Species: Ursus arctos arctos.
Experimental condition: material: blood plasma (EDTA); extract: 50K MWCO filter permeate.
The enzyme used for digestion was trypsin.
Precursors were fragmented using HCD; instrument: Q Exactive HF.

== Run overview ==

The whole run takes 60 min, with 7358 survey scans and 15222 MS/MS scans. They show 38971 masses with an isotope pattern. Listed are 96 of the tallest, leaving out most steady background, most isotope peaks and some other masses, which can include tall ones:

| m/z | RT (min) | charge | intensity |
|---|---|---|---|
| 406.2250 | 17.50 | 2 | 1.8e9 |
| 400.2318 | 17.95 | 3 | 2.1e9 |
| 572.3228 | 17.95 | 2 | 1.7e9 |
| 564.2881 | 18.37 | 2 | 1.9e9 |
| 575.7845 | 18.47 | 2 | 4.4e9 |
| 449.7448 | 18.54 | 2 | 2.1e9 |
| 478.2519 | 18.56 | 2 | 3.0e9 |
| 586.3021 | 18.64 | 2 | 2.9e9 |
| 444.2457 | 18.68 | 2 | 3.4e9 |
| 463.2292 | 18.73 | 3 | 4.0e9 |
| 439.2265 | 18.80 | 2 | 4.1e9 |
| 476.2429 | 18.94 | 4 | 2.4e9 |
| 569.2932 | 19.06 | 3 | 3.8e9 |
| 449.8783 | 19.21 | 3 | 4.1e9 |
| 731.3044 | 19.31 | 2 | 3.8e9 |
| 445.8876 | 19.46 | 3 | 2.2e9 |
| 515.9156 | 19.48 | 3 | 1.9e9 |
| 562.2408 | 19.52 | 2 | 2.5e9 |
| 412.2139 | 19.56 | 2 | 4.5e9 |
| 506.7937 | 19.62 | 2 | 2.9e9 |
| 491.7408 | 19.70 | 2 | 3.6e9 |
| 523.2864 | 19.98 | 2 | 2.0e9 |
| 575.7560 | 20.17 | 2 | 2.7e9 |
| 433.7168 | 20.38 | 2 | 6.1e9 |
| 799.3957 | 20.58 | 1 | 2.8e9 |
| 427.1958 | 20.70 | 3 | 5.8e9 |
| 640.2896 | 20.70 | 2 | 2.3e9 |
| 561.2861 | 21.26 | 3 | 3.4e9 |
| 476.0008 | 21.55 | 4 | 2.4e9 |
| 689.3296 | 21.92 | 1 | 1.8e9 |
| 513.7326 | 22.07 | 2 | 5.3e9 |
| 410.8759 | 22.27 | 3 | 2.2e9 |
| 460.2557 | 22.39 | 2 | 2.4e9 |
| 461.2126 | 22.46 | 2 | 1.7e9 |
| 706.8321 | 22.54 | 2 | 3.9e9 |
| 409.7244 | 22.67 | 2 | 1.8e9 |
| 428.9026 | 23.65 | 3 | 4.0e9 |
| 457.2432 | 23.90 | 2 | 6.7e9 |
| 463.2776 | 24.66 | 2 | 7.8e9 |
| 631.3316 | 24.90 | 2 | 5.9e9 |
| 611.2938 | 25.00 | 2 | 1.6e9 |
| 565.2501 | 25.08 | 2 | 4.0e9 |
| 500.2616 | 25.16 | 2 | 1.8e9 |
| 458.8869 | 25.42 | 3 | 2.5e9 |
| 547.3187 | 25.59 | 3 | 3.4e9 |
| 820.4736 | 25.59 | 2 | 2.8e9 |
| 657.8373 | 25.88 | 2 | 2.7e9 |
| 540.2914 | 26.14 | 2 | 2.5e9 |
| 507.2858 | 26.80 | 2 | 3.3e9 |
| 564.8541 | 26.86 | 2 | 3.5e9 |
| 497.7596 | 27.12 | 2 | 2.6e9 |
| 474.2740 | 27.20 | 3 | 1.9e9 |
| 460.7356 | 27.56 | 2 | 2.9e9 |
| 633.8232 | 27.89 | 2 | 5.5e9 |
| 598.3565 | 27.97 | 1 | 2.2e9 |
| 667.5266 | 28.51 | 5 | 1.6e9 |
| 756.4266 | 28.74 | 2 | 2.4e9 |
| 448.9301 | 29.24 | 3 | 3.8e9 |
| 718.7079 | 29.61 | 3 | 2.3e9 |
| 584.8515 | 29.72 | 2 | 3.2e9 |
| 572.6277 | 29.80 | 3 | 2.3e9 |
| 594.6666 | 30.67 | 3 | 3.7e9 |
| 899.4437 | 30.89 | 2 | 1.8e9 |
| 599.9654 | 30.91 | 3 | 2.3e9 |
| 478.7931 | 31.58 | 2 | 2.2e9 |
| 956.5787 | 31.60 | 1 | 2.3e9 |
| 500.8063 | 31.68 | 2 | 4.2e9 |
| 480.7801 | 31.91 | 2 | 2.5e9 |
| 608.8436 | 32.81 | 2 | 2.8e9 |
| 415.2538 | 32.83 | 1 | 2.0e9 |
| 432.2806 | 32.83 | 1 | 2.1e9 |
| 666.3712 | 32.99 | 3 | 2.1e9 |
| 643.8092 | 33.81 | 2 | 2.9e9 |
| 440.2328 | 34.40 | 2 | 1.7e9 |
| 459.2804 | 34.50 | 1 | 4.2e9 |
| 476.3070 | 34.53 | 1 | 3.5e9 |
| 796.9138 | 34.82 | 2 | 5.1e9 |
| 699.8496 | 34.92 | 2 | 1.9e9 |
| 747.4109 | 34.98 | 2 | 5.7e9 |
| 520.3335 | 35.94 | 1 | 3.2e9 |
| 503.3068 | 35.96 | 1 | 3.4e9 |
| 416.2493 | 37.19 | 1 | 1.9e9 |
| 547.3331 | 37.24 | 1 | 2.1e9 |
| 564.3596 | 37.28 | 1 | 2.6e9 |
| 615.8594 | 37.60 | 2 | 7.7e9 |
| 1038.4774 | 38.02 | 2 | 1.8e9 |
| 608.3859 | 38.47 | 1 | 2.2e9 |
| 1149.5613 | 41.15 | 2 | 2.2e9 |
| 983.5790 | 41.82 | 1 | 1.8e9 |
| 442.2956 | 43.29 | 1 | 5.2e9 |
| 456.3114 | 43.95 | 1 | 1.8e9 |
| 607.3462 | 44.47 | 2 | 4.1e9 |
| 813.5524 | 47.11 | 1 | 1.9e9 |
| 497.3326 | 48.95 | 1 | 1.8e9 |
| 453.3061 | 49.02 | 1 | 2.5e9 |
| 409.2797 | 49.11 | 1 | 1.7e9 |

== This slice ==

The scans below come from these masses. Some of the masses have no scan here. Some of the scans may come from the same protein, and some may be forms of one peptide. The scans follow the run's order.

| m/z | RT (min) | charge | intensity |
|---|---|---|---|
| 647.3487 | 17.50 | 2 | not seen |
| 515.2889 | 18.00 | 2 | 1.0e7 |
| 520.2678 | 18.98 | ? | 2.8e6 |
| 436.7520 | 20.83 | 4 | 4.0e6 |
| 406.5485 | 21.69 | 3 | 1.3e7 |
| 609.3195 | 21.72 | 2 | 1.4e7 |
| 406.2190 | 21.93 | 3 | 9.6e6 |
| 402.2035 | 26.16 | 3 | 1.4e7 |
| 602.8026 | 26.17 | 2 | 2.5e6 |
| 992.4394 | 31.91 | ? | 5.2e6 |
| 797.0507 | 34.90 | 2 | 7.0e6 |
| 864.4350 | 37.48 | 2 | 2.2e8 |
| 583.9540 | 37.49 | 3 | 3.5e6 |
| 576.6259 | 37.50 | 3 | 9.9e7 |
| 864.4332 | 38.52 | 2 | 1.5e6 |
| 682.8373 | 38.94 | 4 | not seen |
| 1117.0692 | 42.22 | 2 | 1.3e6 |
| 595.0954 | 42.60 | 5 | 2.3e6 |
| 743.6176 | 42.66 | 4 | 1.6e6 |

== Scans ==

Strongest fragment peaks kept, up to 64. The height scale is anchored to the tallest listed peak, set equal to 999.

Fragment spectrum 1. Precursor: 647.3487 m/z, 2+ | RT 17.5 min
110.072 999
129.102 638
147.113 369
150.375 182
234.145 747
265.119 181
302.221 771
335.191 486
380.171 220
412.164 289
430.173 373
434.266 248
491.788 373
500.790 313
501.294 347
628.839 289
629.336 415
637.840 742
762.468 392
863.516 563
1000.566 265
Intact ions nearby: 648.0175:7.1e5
Hits:
1. EYHTSKLVTSK at M+1 | 0.99
Protein: Fibrinogen alpha chain (A0A452RFM8, Ursus americanus)
Assigned peaks: y1 = 147.11, y2 = 234.15, y3 = 335.19, y4 = 434.27, y7 = 762.47, y8 = 863.52, y9 = 1000.57, y9++ = 500.79, b3 = 430.17, y1-H2O = 129.10, y9-H2O++ = 491.79, b3-H2O = 412.16, a2 = 265.12, parent-H2O++ = 637.84, imm H = 110.07, y9++ iso1 = 501.29

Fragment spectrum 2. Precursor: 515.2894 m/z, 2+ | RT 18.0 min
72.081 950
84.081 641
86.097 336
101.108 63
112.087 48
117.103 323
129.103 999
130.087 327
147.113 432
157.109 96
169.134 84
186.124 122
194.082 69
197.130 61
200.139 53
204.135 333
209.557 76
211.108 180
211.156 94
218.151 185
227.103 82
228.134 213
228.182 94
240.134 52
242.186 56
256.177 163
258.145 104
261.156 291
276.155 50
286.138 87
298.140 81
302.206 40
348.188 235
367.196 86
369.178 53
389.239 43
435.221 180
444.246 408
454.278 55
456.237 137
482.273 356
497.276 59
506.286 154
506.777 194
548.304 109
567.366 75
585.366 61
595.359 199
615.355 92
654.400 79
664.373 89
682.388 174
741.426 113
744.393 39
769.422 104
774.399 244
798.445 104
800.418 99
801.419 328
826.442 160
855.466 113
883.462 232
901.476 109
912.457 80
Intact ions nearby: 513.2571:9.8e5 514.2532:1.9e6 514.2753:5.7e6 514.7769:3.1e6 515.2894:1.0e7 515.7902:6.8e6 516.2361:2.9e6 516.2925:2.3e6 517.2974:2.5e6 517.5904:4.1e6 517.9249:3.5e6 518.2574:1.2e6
Hits:
1. RVPELSSGGK | 0.99
Protein: Fibrinogen alpha chain (A0A452RFM8, Ursus americanus)
Assigned peaks: y1 = 147.11, y2 = 204.14, y3 = 261.16, y4 = 348.19, y5 = 435.22, y6 = 548.30, y8 = 774.40, b2 = 256.18, b4 = 482.27, b5 = 595.36, b6 = 682.39, b7 = 769.42, b8 = 826.44, b9 = 883.46, y1-H2O = 129.10, y1-NH3 = 130.09, y2-H2O = 186.12, y9-H2O = 855.47, b6-H2O = 664.37, a2 = 228.18, a4 = 454.28, a5 = 567.37, a7 = 741.43, a8 = 798.45, parent-H2O++ = 506.29, parent-NH3++ = 506.78, internal VP-CO = 169.13, internal VP = 197.13, internal PE = 227.10, imm V = 72.08, imm K-NH3 = 84.08, imm L/I = 86.10, imm K = 101.11, imm R-NH3 = 112.09

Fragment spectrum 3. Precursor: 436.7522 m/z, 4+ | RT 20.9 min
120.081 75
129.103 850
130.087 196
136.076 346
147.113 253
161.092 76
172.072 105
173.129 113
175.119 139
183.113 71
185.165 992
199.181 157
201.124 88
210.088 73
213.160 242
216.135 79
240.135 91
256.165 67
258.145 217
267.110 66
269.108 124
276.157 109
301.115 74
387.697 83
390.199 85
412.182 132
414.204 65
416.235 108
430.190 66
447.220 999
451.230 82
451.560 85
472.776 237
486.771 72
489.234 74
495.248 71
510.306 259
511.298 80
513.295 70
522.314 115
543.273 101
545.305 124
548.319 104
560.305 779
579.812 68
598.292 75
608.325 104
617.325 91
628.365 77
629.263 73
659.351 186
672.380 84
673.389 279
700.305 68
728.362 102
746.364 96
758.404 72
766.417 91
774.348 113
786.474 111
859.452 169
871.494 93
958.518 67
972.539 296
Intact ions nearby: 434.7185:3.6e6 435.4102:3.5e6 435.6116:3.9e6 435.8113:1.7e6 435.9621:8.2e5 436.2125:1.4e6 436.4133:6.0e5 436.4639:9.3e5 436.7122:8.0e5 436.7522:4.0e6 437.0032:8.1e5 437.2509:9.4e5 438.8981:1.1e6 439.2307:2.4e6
Hits:
1. LVTSKGDKELLIGNEK | 0.99
Protein: Fibrinogen alpha chain (A0A452RFM8, Ursus americanus)
Assigned peaks: y1 = 147.11, y2 = 276.16, y3 = 390.20, y4 = 447.22, y5 = 560.31, y6 = 673.39, y7 = 786.47, y9++ = 522.31, y12++ = 672.38, y14++ = 766.42, b2 = 213.16, b9 = 958.52, y1-H2O = 129.10, y1-NH3 = 130.09, y2-H2O = 258.15, y4-NH3 = 430.19, y5-NH3 = 543.27, b5-H2O++ = 256.17, a2 = 185.17, internal GN = 172.07, internal VT-CO = 173.13, internal VT-H2O = 183.11, internal VT = 201.12, internal SK = 216.14, internal GNE = 301.12

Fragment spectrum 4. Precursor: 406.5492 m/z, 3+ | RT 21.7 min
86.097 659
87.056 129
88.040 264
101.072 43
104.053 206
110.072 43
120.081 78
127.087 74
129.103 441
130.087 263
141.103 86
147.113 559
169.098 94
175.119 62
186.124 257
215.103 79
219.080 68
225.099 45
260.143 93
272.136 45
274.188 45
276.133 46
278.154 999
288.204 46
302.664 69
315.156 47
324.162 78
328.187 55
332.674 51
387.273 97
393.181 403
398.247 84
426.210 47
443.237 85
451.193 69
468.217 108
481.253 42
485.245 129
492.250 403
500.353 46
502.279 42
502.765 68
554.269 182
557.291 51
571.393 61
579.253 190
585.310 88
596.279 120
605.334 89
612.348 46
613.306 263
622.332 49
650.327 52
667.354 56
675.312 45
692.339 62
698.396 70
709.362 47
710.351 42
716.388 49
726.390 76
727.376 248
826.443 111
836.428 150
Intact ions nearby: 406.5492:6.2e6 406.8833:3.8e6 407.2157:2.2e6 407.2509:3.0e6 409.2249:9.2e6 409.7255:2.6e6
Hits:
1. NVRDQLVDMK | 0.99
Protein: Fibrinogen alpha chain (A0A452RFM8, Ursus americanus)
Assigned peaks: y1 = 147.11, y2 = 278.15, y3 = 393.18, y4 = 492.25, y5 = 605.33, y8++ = 502.77, b4 = 485.25, b5 = 613.31, b6 = 726.39, y1-H2O = 129.10, y1-NH3 = 130.09, y2-H2O = 260.14, b4-NH3 = 468.22, b5-NH3 = 596.28, b6-NH3 = 709.36, a1 = 87.06, a2 = 186.12, a5 = 585.31, a6 = 698.40, internal VD = 215.10, internal RD = 272.14, internal LVD = 328.19, imm L/I = 86.10, imm D = 88.04, imm Q = 101.07, imm M = 104.05

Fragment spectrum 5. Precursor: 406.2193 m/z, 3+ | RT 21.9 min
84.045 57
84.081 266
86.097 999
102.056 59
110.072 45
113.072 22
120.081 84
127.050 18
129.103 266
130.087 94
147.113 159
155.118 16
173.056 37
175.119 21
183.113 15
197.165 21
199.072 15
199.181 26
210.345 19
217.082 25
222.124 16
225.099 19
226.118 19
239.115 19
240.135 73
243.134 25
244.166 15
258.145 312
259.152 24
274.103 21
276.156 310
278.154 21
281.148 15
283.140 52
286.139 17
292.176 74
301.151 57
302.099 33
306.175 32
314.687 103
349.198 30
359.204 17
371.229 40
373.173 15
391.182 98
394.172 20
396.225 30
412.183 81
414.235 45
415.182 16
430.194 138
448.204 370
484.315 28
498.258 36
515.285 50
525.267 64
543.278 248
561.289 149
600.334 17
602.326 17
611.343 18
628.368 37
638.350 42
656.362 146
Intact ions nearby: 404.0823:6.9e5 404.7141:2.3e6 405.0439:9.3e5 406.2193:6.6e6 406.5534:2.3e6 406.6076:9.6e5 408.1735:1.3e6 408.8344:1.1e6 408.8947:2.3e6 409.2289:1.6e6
Hits:
1. GDKELLIGN[Deamidated]EK | 0.99
Protein: Fibrinogen alpha chain (A0A452RFM8, Ursus americanus)
Assigned peaks: y1 = 147.11, y2 = 276.16, y3 = 391.18, y4 = 448.20, y5 = 561.29, y5++ = 281.15, b2 = 173.06, b3 = 301.15, b4 = 430.19, b5 = 543.28, b6 = 656.36, y1-H2O = 129.10, y1-NH3 = 130.09, y2-H2O = 258.15, y3-H2O = 373.17, b3-H2O = 283.14, b4-H2O = 412.18, b5-H2O = 525.27, b6-H2O = 638.35, a5 = 515.29, a6 = 628.37, internal EL = 243.13, internal IGN[Deamidated] = 286.14, internal GN[Deamidated]E = 302.10, internal KEL = 371.23, internal IGN[Deamidated]E = 415.18, internal KELL = 484.32, imm E-H2O = 84.05, imm K-NH3 = 84.08, imm L/I = 86.10, imm E = 102.06

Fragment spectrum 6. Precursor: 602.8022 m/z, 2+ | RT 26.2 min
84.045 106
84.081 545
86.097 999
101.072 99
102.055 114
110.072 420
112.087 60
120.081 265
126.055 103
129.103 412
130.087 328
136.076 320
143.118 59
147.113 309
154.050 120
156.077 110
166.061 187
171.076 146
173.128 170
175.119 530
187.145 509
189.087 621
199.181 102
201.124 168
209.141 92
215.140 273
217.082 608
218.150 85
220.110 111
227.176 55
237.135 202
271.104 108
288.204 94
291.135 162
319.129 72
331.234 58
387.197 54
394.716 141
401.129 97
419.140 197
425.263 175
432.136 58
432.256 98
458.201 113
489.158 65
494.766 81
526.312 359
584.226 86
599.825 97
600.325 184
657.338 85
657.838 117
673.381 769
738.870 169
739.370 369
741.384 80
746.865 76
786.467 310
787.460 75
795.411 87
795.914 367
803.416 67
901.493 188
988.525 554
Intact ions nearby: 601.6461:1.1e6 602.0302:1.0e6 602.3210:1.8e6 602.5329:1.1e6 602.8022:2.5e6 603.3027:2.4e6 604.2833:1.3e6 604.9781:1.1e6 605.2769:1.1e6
Hits:
1. SESDIFTHLR | 0.99
Protein: Fibrinogen alpha chain (A0A452RFM8, Ursus americanus)
Assigned peaks: y1 = 175.12, y2 = 288.20, y3 = 425.26, y4 = 526.31, y5 = 673.38, y6 = 786.47, y7 = 901.49, y8 = 988.53, y8++ = 494.77, b2 = 217.08, b4 = 419.14, b4-H2O = 401.13, a2 = 189.09, imm E-H2O = 84.05, imm L/I = 86.10, imm E = 102.06, imm H = 110.07, imm R-NH3 = 112.09, imm F = 120.08

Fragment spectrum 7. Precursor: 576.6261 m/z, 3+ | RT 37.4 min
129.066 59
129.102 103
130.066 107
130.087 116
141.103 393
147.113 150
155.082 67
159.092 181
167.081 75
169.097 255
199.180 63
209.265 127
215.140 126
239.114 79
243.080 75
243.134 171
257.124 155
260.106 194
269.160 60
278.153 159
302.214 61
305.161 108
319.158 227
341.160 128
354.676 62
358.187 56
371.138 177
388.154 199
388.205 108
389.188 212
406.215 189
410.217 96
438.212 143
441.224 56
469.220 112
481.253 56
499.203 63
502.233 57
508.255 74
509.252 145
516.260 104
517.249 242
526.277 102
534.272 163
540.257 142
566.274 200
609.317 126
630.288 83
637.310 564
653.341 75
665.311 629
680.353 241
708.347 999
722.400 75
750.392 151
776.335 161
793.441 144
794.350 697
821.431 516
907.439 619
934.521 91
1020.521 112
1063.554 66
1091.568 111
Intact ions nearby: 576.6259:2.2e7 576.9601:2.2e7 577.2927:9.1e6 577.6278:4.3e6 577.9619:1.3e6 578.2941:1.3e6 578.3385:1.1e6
Hits:
1. APPGWQALLEMQQMK | 0.98
Protein: Fibrinogen alpha chain (A0A452RFM8, Ursus americanus)
Assigned peaks: y1 = 147.11, y2 = 278.15, y3 = 406.22, y4 = 534.27, y5 = 665.31, y6 = 794.35, y7 = 907.44, y8 = 1020.52, y9 = 1091.57, b2 = 169.10, b5 = 509.25, b6 = 637.31, b7 = 708.35, b8 = 821.43, b9 = 934.52, b10 = 1063.55, y1-H2O = 129.10, y1-NH3 = 130.09, y3-H2O = 388.21, y3-NH3 = 389.19, y4-H2O = 516.26, y4-NH3 = 517.25, b4-H2O = 305.16, a2 = 141.10, a5 = 481.25, a6 = 609.32, a7 = 680.35, a8 = 793.44, internal PG = 155.08, internal LE-CO = 215.14, internal LE = 243.13, internal QQ = 257.12, internal MQ = 260.11, internal PGW = 341.16, internal PPGW = 438.21, internal PGWQ = 469.22, internal LEMQ = 502.23, internal PGWQA = 540.26, internal PPGWQ = 566.27, internal PGWQAL = 653.34, imm W = 159.09

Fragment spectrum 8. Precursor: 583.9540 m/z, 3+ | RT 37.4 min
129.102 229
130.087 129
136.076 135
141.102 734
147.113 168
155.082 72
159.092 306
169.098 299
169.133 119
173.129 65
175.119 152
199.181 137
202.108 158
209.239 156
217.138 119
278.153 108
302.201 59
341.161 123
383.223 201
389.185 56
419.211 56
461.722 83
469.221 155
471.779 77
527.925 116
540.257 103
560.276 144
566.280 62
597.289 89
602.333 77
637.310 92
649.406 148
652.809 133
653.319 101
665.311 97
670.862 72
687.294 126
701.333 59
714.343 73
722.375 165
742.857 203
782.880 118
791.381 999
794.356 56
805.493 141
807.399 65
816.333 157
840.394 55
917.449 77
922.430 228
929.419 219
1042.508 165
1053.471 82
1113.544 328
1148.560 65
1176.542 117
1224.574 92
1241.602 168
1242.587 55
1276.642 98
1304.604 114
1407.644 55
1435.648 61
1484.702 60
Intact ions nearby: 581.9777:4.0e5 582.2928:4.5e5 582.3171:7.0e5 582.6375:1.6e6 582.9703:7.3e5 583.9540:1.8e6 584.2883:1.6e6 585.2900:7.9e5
Relative to scan 7, the neutral mass is about 21.98 Da heavier. Shared peaks include scan 7's b2, b6, y1, y2 and y5. Moved by the same mass: scan 7's y6 to 816.33, y7 to 929.42, y8 to 1042.51, y9 to 1113.54.
Hits:
1. APPGWQALLEMQQMK with a sodium ion in place of a proton (+21.982 Da); the site is not settled | 0.90
Protein: Fibrinogen alpha chain (A0A452RFM8, Ursus americanus)
Assigned peaks: y1 = 147.11, y2 = 278.15, y5 = 665.31, y6 = 816.33, y7 = 929.42, y8 = 1042.51, y9 = 1113.54, y10 = 1241.60, y11++ = 714.34, y12 = 1484.70, y12++ = 742.86, y13++ = 791.38, y13+++ = 527.93, y14+++ = 560.28, b2 = 169.10, b6 = 637.31, y1-H2O = 129.10, y1-NH3 = 130.09, y3-NH3 = 389.19, y10-NH3 = 1224.57, a2 = 141.10, internal PG = 155.08, internal PGW = 341.16, internal PGWQ = 469.22, internal PGWQA = 540.26, imm W = 159.09

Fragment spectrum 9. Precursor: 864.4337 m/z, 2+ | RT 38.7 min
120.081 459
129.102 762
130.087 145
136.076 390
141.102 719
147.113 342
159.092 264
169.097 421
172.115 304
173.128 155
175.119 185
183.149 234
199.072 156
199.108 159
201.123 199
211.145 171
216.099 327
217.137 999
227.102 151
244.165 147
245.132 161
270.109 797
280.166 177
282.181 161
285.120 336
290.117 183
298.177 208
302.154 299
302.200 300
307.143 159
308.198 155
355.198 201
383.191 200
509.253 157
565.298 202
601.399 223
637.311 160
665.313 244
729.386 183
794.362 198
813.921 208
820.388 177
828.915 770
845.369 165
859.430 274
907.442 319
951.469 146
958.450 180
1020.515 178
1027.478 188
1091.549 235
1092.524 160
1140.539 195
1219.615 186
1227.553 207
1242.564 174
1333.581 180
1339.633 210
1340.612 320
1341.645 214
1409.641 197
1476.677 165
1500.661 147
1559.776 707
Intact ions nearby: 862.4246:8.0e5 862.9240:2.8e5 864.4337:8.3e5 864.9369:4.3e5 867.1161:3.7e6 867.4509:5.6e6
Same neutral mass as scan 7, in a different charge state. Shared peaks include that scan's b5, b6, y1, y5, y6, y7, y8 and y9.
Hits:
1. APPGWQALLEMQQMK | 0.99
Protein: Fibrinogen alpha chain (A0A452RFM8, Ursus americanus)
Assigned peaks: y1 = 147.11, y5 = 665.31, y6 = 794.36, y7 = 907.44, y8 = 1020.52, y9 = 1091.55, y10 = 1219.62, y13 = 1559.78, y14++ = 828.92, b2 = 169.10, b5 = 509.25, b6 = 637.31, y1-H2O = 129.10, y1-NH3 = 130.09, a2 = 141.10, imm W = 159.09

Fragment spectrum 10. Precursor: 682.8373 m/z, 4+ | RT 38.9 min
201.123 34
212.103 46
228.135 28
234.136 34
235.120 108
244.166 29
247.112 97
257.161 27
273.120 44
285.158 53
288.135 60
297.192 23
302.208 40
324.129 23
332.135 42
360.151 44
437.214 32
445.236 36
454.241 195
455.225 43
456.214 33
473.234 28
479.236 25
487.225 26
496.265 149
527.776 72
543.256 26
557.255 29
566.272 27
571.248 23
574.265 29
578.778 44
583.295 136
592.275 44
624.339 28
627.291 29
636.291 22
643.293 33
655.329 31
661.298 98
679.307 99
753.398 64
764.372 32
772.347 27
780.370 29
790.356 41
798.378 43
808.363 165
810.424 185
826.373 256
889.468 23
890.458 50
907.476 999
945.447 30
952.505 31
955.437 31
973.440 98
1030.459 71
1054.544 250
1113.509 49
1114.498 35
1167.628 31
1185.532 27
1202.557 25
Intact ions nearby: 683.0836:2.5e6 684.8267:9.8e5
Hits:
1. HPDLESFFGTASTGNIFPGGLSPSHR | 0.99
Protein: Fibrinogen alpha chain (A0A452RFM8, Ursus americanus)
Assigned peaks: y4 = 496.27, y5 = 583.30, y7 = 753.40, y8 = 810.42, y9 = 907.48, y9++ = 454.24, y10 = 1054.54, y10++ = 527.78, y11 = 1167.63, b2 = 235.12, b5 = 592.28, b6 = 679.31, b7 = 826.37, b8 = 973.44, b8++ = 487.23, b9 = 1030.46, b11 = 1202.56, y4-NH3 = 479.24, y5-NH3 = 566.27, y9-H2O = 889.47, y9-NH3 = 890.46, y9-H2O++ = 445.24, b3-H2O = 332.14, b5-H2O = 574.27, b6-H2O = 661.30, b7-H2O = 808.36, b8-H2O = 955.44, b10-H2O = 1113.51, b10-H2O++ = 557.26, b12-H2O++ = 636.29, b15-H2O++ = 772.35, a7 = 798.38, a8 = 945.45, internal LS = 201.12, internal PGG = 212.10, internal NI = 228.14, internal TGN = 273.12, internal GNI = 285.16, internal STGN = 360.15

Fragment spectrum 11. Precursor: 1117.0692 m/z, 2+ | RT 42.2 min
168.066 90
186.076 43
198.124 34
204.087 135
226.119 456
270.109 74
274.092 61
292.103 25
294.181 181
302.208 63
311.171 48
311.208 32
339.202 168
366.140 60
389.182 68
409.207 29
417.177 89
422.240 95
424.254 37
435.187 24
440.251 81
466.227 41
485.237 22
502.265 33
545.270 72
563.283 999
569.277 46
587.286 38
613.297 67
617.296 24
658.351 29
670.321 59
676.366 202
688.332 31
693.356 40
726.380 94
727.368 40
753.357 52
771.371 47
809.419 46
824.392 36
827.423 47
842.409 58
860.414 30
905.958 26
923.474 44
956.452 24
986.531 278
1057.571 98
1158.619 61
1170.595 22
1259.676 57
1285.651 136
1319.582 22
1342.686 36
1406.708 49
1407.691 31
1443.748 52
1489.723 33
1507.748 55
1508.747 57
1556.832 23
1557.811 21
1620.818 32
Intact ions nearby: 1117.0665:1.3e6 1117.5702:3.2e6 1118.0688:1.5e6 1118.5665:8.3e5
Hits:
1. [Gln->pyro-Glu]-QYLPQLTM[Oxidation]TTAPNVLPGDFK | 0.99
Protein: Fibrinogen alpha chain (A0A452RFM8, Ursus americanus)
Assigned peaks: y2 = 294.18, y3 = 409.21, y4 = 466.23, y5 = 563.28, y6 = 676.37, y9 = 986.53, y10 = 1057.57, y11 = 1158.62, y12 = 1259.68, y13 = 1406.71, y14 = 1507.75, y15 = 1620.82, y17++ = 923.47, b4 = 485.24, b5 = 613.30, b6 = 726.38, b7 = 827.42, y5-H2O = 545.27, y6-H2O = 658.35, y14-CH4SO = 1443.75, y14-H2O = 1489.72, y15-CH4SO = 1556.83, b7-H2O = 809.42, b8-H2O = 956.45, internal PQ-CO = 198.12, internal PQ = 226.12, internal PGD = 270.11, internal PNV = 311.17, internal LPQ = 339.20, internal PGDF = 417.18, internal PNVL = 424.25, internal PQLT = 440.25, internal YLPQ = 502.27, internal PQLTM[Oxidation] = 587.29, internal PQLTM[Oxidation]T = 688.33, y14 iso1 = 1508.75

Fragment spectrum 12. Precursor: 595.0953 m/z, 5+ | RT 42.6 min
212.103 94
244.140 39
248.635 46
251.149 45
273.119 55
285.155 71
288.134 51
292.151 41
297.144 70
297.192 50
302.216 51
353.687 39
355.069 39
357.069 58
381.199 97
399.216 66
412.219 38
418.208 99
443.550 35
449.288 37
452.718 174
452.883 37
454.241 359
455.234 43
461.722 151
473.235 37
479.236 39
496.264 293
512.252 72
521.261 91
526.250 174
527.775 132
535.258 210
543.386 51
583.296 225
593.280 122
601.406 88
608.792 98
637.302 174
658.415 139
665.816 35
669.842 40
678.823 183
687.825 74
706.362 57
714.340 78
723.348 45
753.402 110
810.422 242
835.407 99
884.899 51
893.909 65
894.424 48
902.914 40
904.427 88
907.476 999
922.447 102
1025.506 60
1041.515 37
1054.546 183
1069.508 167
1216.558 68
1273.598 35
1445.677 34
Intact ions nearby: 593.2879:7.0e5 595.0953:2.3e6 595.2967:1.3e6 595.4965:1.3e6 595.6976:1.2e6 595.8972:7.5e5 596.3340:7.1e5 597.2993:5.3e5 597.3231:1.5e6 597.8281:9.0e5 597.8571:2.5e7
Relative to scan 10, the neutral mass is about 243.12 Da heavier. Recurring here: scan 10's y4, y5, y7, y8, y9, y9++, y10 and y10++. Shifted by that mass, divided by the ion's charge: that scan's b5 to 835.41 (b7 here), b6 to 922.45 (b8 here), b7 to 1069.51 (b9 here), b8++ to 608.79 (b10++ here), b9 to 1273.60 (b11 here).
Hits:
1. SRHPDLESFFGTASTGNIFPGGLSPSHR | 0.99
Protein: Fibrinogen alpha chain (A0A452RFM8, Ursus americanus)
Assigned peaks: y4 = 496.26, y4++ = 248.64, y5 = 583.30, y5++ = 292.15, y7 = 753.40, y8 = 810.42, y9 = 907.48, y9++ = 454.24, y10 = 1054.55, y10++ = 527.78, y13++ = 669.84, y20++ = 1025.51, b2 = 244.14, b3 = 381.20, b5 = 593.28, b5++ = 297.14, b6 = 706.36, b6++ = 353.69, b7 = 835.41, b7++ = 418.21, b8 = 922.45, b8++ = 461.72, b9 = 1069.51, b9++ = 535.26, b10++ = 608.79, b11 = 1273.60, b11++ = 637.30, b12++ = 687.83, b13 = 1445.68, b13++ = 723.35, b17++ = 902.91, y4-NH3 = 479.24, b5-H2O++ = 288.13, b8-H2O = 904.43, b8-H2O++ = 452.72, b9-H2O++ = 526.25, b12-H2O++ = 678.82, b13-H2O++ = 714.34, b17-H2O++ = 893.91, a9 = 1041.52, internal PGG = 212.10, internal TGN = 273.12, internal GNI = 285.16, internal PGGLS = 412.22

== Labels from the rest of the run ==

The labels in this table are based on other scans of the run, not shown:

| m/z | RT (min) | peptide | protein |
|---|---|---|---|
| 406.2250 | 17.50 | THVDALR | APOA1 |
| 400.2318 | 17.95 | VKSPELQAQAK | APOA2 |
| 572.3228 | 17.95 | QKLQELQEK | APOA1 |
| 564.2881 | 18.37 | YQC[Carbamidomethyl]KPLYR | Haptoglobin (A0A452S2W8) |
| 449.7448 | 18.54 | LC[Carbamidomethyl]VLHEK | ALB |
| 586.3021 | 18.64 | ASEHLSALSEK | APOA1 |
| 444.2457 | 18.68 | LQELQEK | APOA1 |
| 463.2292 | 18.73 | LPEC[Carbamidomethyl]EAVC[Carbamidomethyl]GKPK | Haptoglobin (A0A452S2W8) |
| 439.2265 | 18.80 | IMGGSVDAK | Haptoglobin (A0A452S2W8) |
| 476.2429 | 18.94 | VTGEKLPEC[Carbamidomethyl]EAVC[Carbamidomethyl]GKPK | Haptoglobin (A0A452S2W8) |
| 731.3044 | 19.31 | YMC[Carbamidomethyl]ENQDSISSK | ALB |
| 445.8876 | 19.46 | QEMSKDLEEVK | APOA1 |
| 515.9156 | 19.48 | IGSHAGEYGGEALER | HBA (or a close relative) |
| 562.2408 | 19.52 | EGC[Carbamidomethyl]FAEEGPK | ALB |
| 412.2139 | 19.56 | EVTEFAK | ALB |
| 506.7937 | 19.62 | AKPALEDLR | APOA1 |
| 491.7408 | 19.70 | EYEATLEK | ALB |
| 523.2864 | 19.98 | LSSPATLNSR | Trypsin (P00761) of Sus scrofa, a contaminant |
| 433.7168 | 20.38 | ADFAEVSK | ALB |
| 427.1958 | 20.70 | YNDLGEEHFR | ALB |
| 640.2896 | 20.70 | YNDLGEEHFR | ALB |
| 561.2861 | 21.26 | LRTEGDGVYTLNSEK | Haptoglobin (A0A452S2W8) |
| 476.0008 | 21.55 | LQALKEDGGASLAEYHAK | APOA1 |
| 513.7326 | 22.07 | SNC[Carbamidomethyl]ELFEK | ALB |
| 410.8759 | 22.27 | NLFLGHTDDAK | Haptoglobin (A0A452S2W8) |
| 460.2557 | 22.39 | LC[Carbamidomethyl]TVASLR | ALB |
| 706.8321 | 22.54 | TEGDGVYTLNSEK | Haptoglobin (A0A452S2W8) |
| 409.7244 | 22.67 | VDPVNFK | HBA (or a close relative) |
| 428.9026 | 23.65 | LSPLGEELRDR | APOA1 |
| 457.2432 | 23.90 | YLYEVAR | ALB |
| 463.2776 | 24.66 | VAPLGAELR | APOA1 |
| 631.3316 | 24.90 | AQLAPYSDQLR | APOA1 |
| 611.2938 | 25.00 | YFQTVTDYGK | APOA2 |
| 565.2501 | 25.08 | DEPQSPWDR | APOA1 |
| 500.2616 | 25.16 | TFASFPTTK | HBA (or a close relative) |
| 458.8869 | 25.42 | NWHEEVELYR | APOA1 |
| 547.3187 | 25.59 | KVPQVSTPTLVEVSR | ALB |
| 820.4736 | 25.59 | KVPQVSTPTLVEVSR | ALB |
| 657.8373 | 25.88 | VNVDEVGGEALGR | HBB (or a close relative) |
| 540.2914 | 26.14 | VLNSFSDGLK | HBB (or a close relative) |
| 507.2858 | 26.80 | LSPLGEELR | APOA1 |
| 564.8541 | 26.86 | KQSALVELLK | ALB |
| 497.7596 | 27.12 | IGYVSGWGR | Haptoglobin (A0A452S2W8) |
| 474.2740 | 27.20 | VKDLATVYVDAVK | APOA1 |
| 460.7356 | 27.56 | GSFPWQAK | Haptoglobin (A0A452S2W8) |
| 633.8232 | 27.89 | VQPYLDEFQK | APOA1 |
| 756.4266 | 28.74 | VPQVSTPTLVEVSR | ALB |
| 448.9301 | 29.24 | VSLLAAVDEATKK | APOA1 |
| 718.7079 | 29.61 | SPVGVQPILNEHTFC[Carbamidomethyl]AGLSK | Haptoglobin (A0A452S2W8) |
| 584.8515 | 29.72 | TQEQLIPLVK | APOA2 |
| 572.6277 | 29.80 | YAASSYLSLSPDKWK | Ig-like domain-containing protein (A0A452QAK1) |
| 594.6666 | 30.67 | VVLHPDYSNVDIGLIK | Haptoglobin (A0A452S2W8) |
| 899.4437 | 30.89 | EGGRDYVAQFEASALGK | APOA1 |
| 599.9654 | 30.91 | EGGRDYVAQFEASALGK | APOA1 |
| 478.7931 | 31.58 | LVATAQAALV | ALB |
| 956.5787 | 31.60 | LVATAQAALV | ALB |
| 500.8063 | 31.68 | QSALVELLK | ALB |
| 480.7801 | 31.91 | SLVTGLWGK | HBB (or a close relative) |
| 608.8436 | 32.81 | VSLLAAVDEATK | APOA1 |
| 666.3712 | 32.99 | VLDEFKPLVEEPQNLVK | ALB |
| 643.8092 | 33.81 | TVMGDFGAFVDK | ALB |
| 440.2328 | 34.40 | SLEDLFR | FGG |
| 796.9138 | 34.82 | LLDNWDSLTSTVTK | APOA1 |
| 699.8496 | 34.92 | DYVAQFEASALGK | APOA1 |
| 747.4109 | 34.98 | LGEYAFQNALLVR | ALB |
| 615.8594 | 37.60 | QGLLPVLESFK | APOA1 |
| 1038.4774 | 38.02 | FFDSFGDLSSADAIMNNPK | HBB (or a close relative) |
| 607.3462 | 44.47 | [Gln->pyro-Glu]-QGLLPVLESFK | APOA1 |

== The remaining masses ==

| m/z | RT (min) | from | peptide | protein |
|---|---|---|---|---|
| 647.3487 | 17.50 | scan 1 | EYHTSKLVTSK at M+1 | Fibrinogen alpha chain (A0A452RFM8) |
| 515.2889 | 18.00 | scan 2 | RVPELSSGGK | Fibrinogen alpha chain (A0A452RFM8) |
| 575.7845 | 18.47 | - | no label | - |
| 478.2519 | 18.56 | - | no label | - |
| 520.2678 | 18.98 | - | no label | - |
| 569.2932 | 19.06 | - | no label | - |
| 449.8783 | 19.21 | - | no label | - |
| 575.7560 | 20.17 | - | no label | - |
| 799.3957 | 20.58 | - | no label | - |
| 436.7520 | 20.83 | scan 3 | LVTSKGDKELLIGNEK | Fibrinogen alpha chain (A0A452RFM8) |
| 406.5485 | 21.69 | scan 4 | NVRDQLVDMK | Fibrinogen alpha chain (A0A452RFM8) |
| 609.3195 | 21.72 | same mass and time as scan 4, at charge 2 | NVRDQLVDMK | Fibrinogen alpha chain (A0A452RFM8) |
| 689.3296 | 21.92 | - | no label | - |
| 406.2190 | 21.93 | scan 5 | GDKELLIGN[Deamidated]EK | Fibrinogen alpha chain (A0A452RFM8) |
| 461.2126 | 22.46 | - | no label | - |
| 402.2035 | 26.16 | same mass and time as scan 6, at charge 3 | SESDIFTHLR | Fibrinogen alpha chain (A0A452RFM8) |
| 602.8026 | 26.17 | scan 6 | SESDIFTHLR | Fibrinogen alpha chain (A0A452RFM8) |
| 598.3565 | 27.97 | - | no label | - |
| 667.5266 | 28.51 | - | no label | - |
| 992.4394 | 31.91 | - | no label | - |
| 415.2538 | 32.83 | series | likely a PEG-type polymer or detergent, in a series 44.026 Da apart in neutral mass | - |
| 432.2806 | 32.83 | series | likely a PEG-type polymer or detergent, in a series 44.026 Da apart in neutral mass | - |
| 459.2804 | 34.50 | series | likely a PEG-type polymer or detergent, in a series 44.026 Da apart in neutral mass | - |
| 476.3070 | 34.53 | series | likely a PEG-type polymer or detergent, in a series 44.026 Da apart in neutral mass | - |
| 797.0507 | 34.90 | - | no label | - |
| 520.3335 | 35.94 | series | likely a PEG-type polymer or detergent, in a series 44.026 Da apart in neutral mass | - |
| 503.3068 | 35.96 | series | likely a PEG-type polymer or detergent, in a series 44.026 Da apart in neutral mass | - |
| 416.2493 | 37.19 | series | likely a PEG-type polymer or detergent, in a series 44.026 Da apart in neutral mass | - |
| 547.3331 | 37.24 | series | likely a PEG-type polymer or detergent, in a series 44.026 Da apart in neutral mass | - |
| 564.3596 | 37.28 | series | likely a PEG-type polymer or detergent, in a series 44.026 Da apart in neutral mass | - |
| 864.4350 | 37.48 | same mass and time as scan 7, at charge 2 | APPGWQALLEMQQMK | Fibrinogen alpha chain (A0A452RFM8) |
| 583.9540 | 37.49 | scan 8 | APPGWQALLEMQQMK + a sodium ion in place of a proton (+21.982 Da) (site open) | Fibrinogen alpha chain (A0A452RFM8) |
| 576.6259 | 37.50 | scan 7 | APPGWQALLEMQQMK | Fibrinogen alpha chain (A0A452RFM8) |
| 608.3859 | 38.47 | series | likely a PEG-type polymer or detergent, in a series 44.026 Da apart in neutral mass | - |
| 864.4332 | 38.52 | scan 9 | APPGWQALLEMQQMK | Fibrinogen alpha chain (A0A452RFM8) |
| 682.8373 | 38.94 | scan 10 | HPDLESFFGTASTGNIFPGGLSPSHR | Fibrinogen alpha chain (A0A452RFM8) |
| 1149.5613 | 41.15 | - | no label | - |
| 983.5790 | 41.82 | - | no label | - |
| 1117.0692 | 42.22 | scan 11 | [Gln->pyro-Glu]-QYLPQLTM[Oxidation]TTAPNVLPGDFK | Fibrinogen alpha chain (A0A452RFM8) |
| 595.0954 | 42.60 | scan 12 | SRHPDLESFFGTASTGNIFPGGLSPSHR | Fibrinogen alpha chain (A0A452RFM8) |
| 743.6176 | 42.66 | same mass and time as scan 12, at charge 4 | SRHPDLESFFGTASTGNIFPGGLSPSHR | Fibrinogen alpha chain (A0A452RFM8) |
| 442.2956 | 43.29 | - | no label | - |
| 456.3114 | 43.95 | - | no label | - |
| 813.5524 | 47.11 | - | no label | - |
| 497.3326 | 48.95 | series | likely a PEG-type polymer or detergent, in a series 44.026 Da apart in neutral mass | - |
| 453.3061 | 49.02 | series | likely a PEG-type polymer or detergent, in a series 44.026 Da apart in neutral mass | - |
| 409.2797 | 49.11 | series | likely a PEG-type polymer or detergent, in a series 44.026 Da apart in neutral mass | - |

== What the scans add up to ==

- Scans 1, 2, 3, 4, 5, 6, 7, 8, 9, 10, 11 and 12: 10 peptides of Fibrinogen alpha chain (A0A452RFM8, Ursus americanus). These scans cover residues 158-167, 219-238, 244-258, 627-648, 707-734 and 745-763 of its 1064 residues.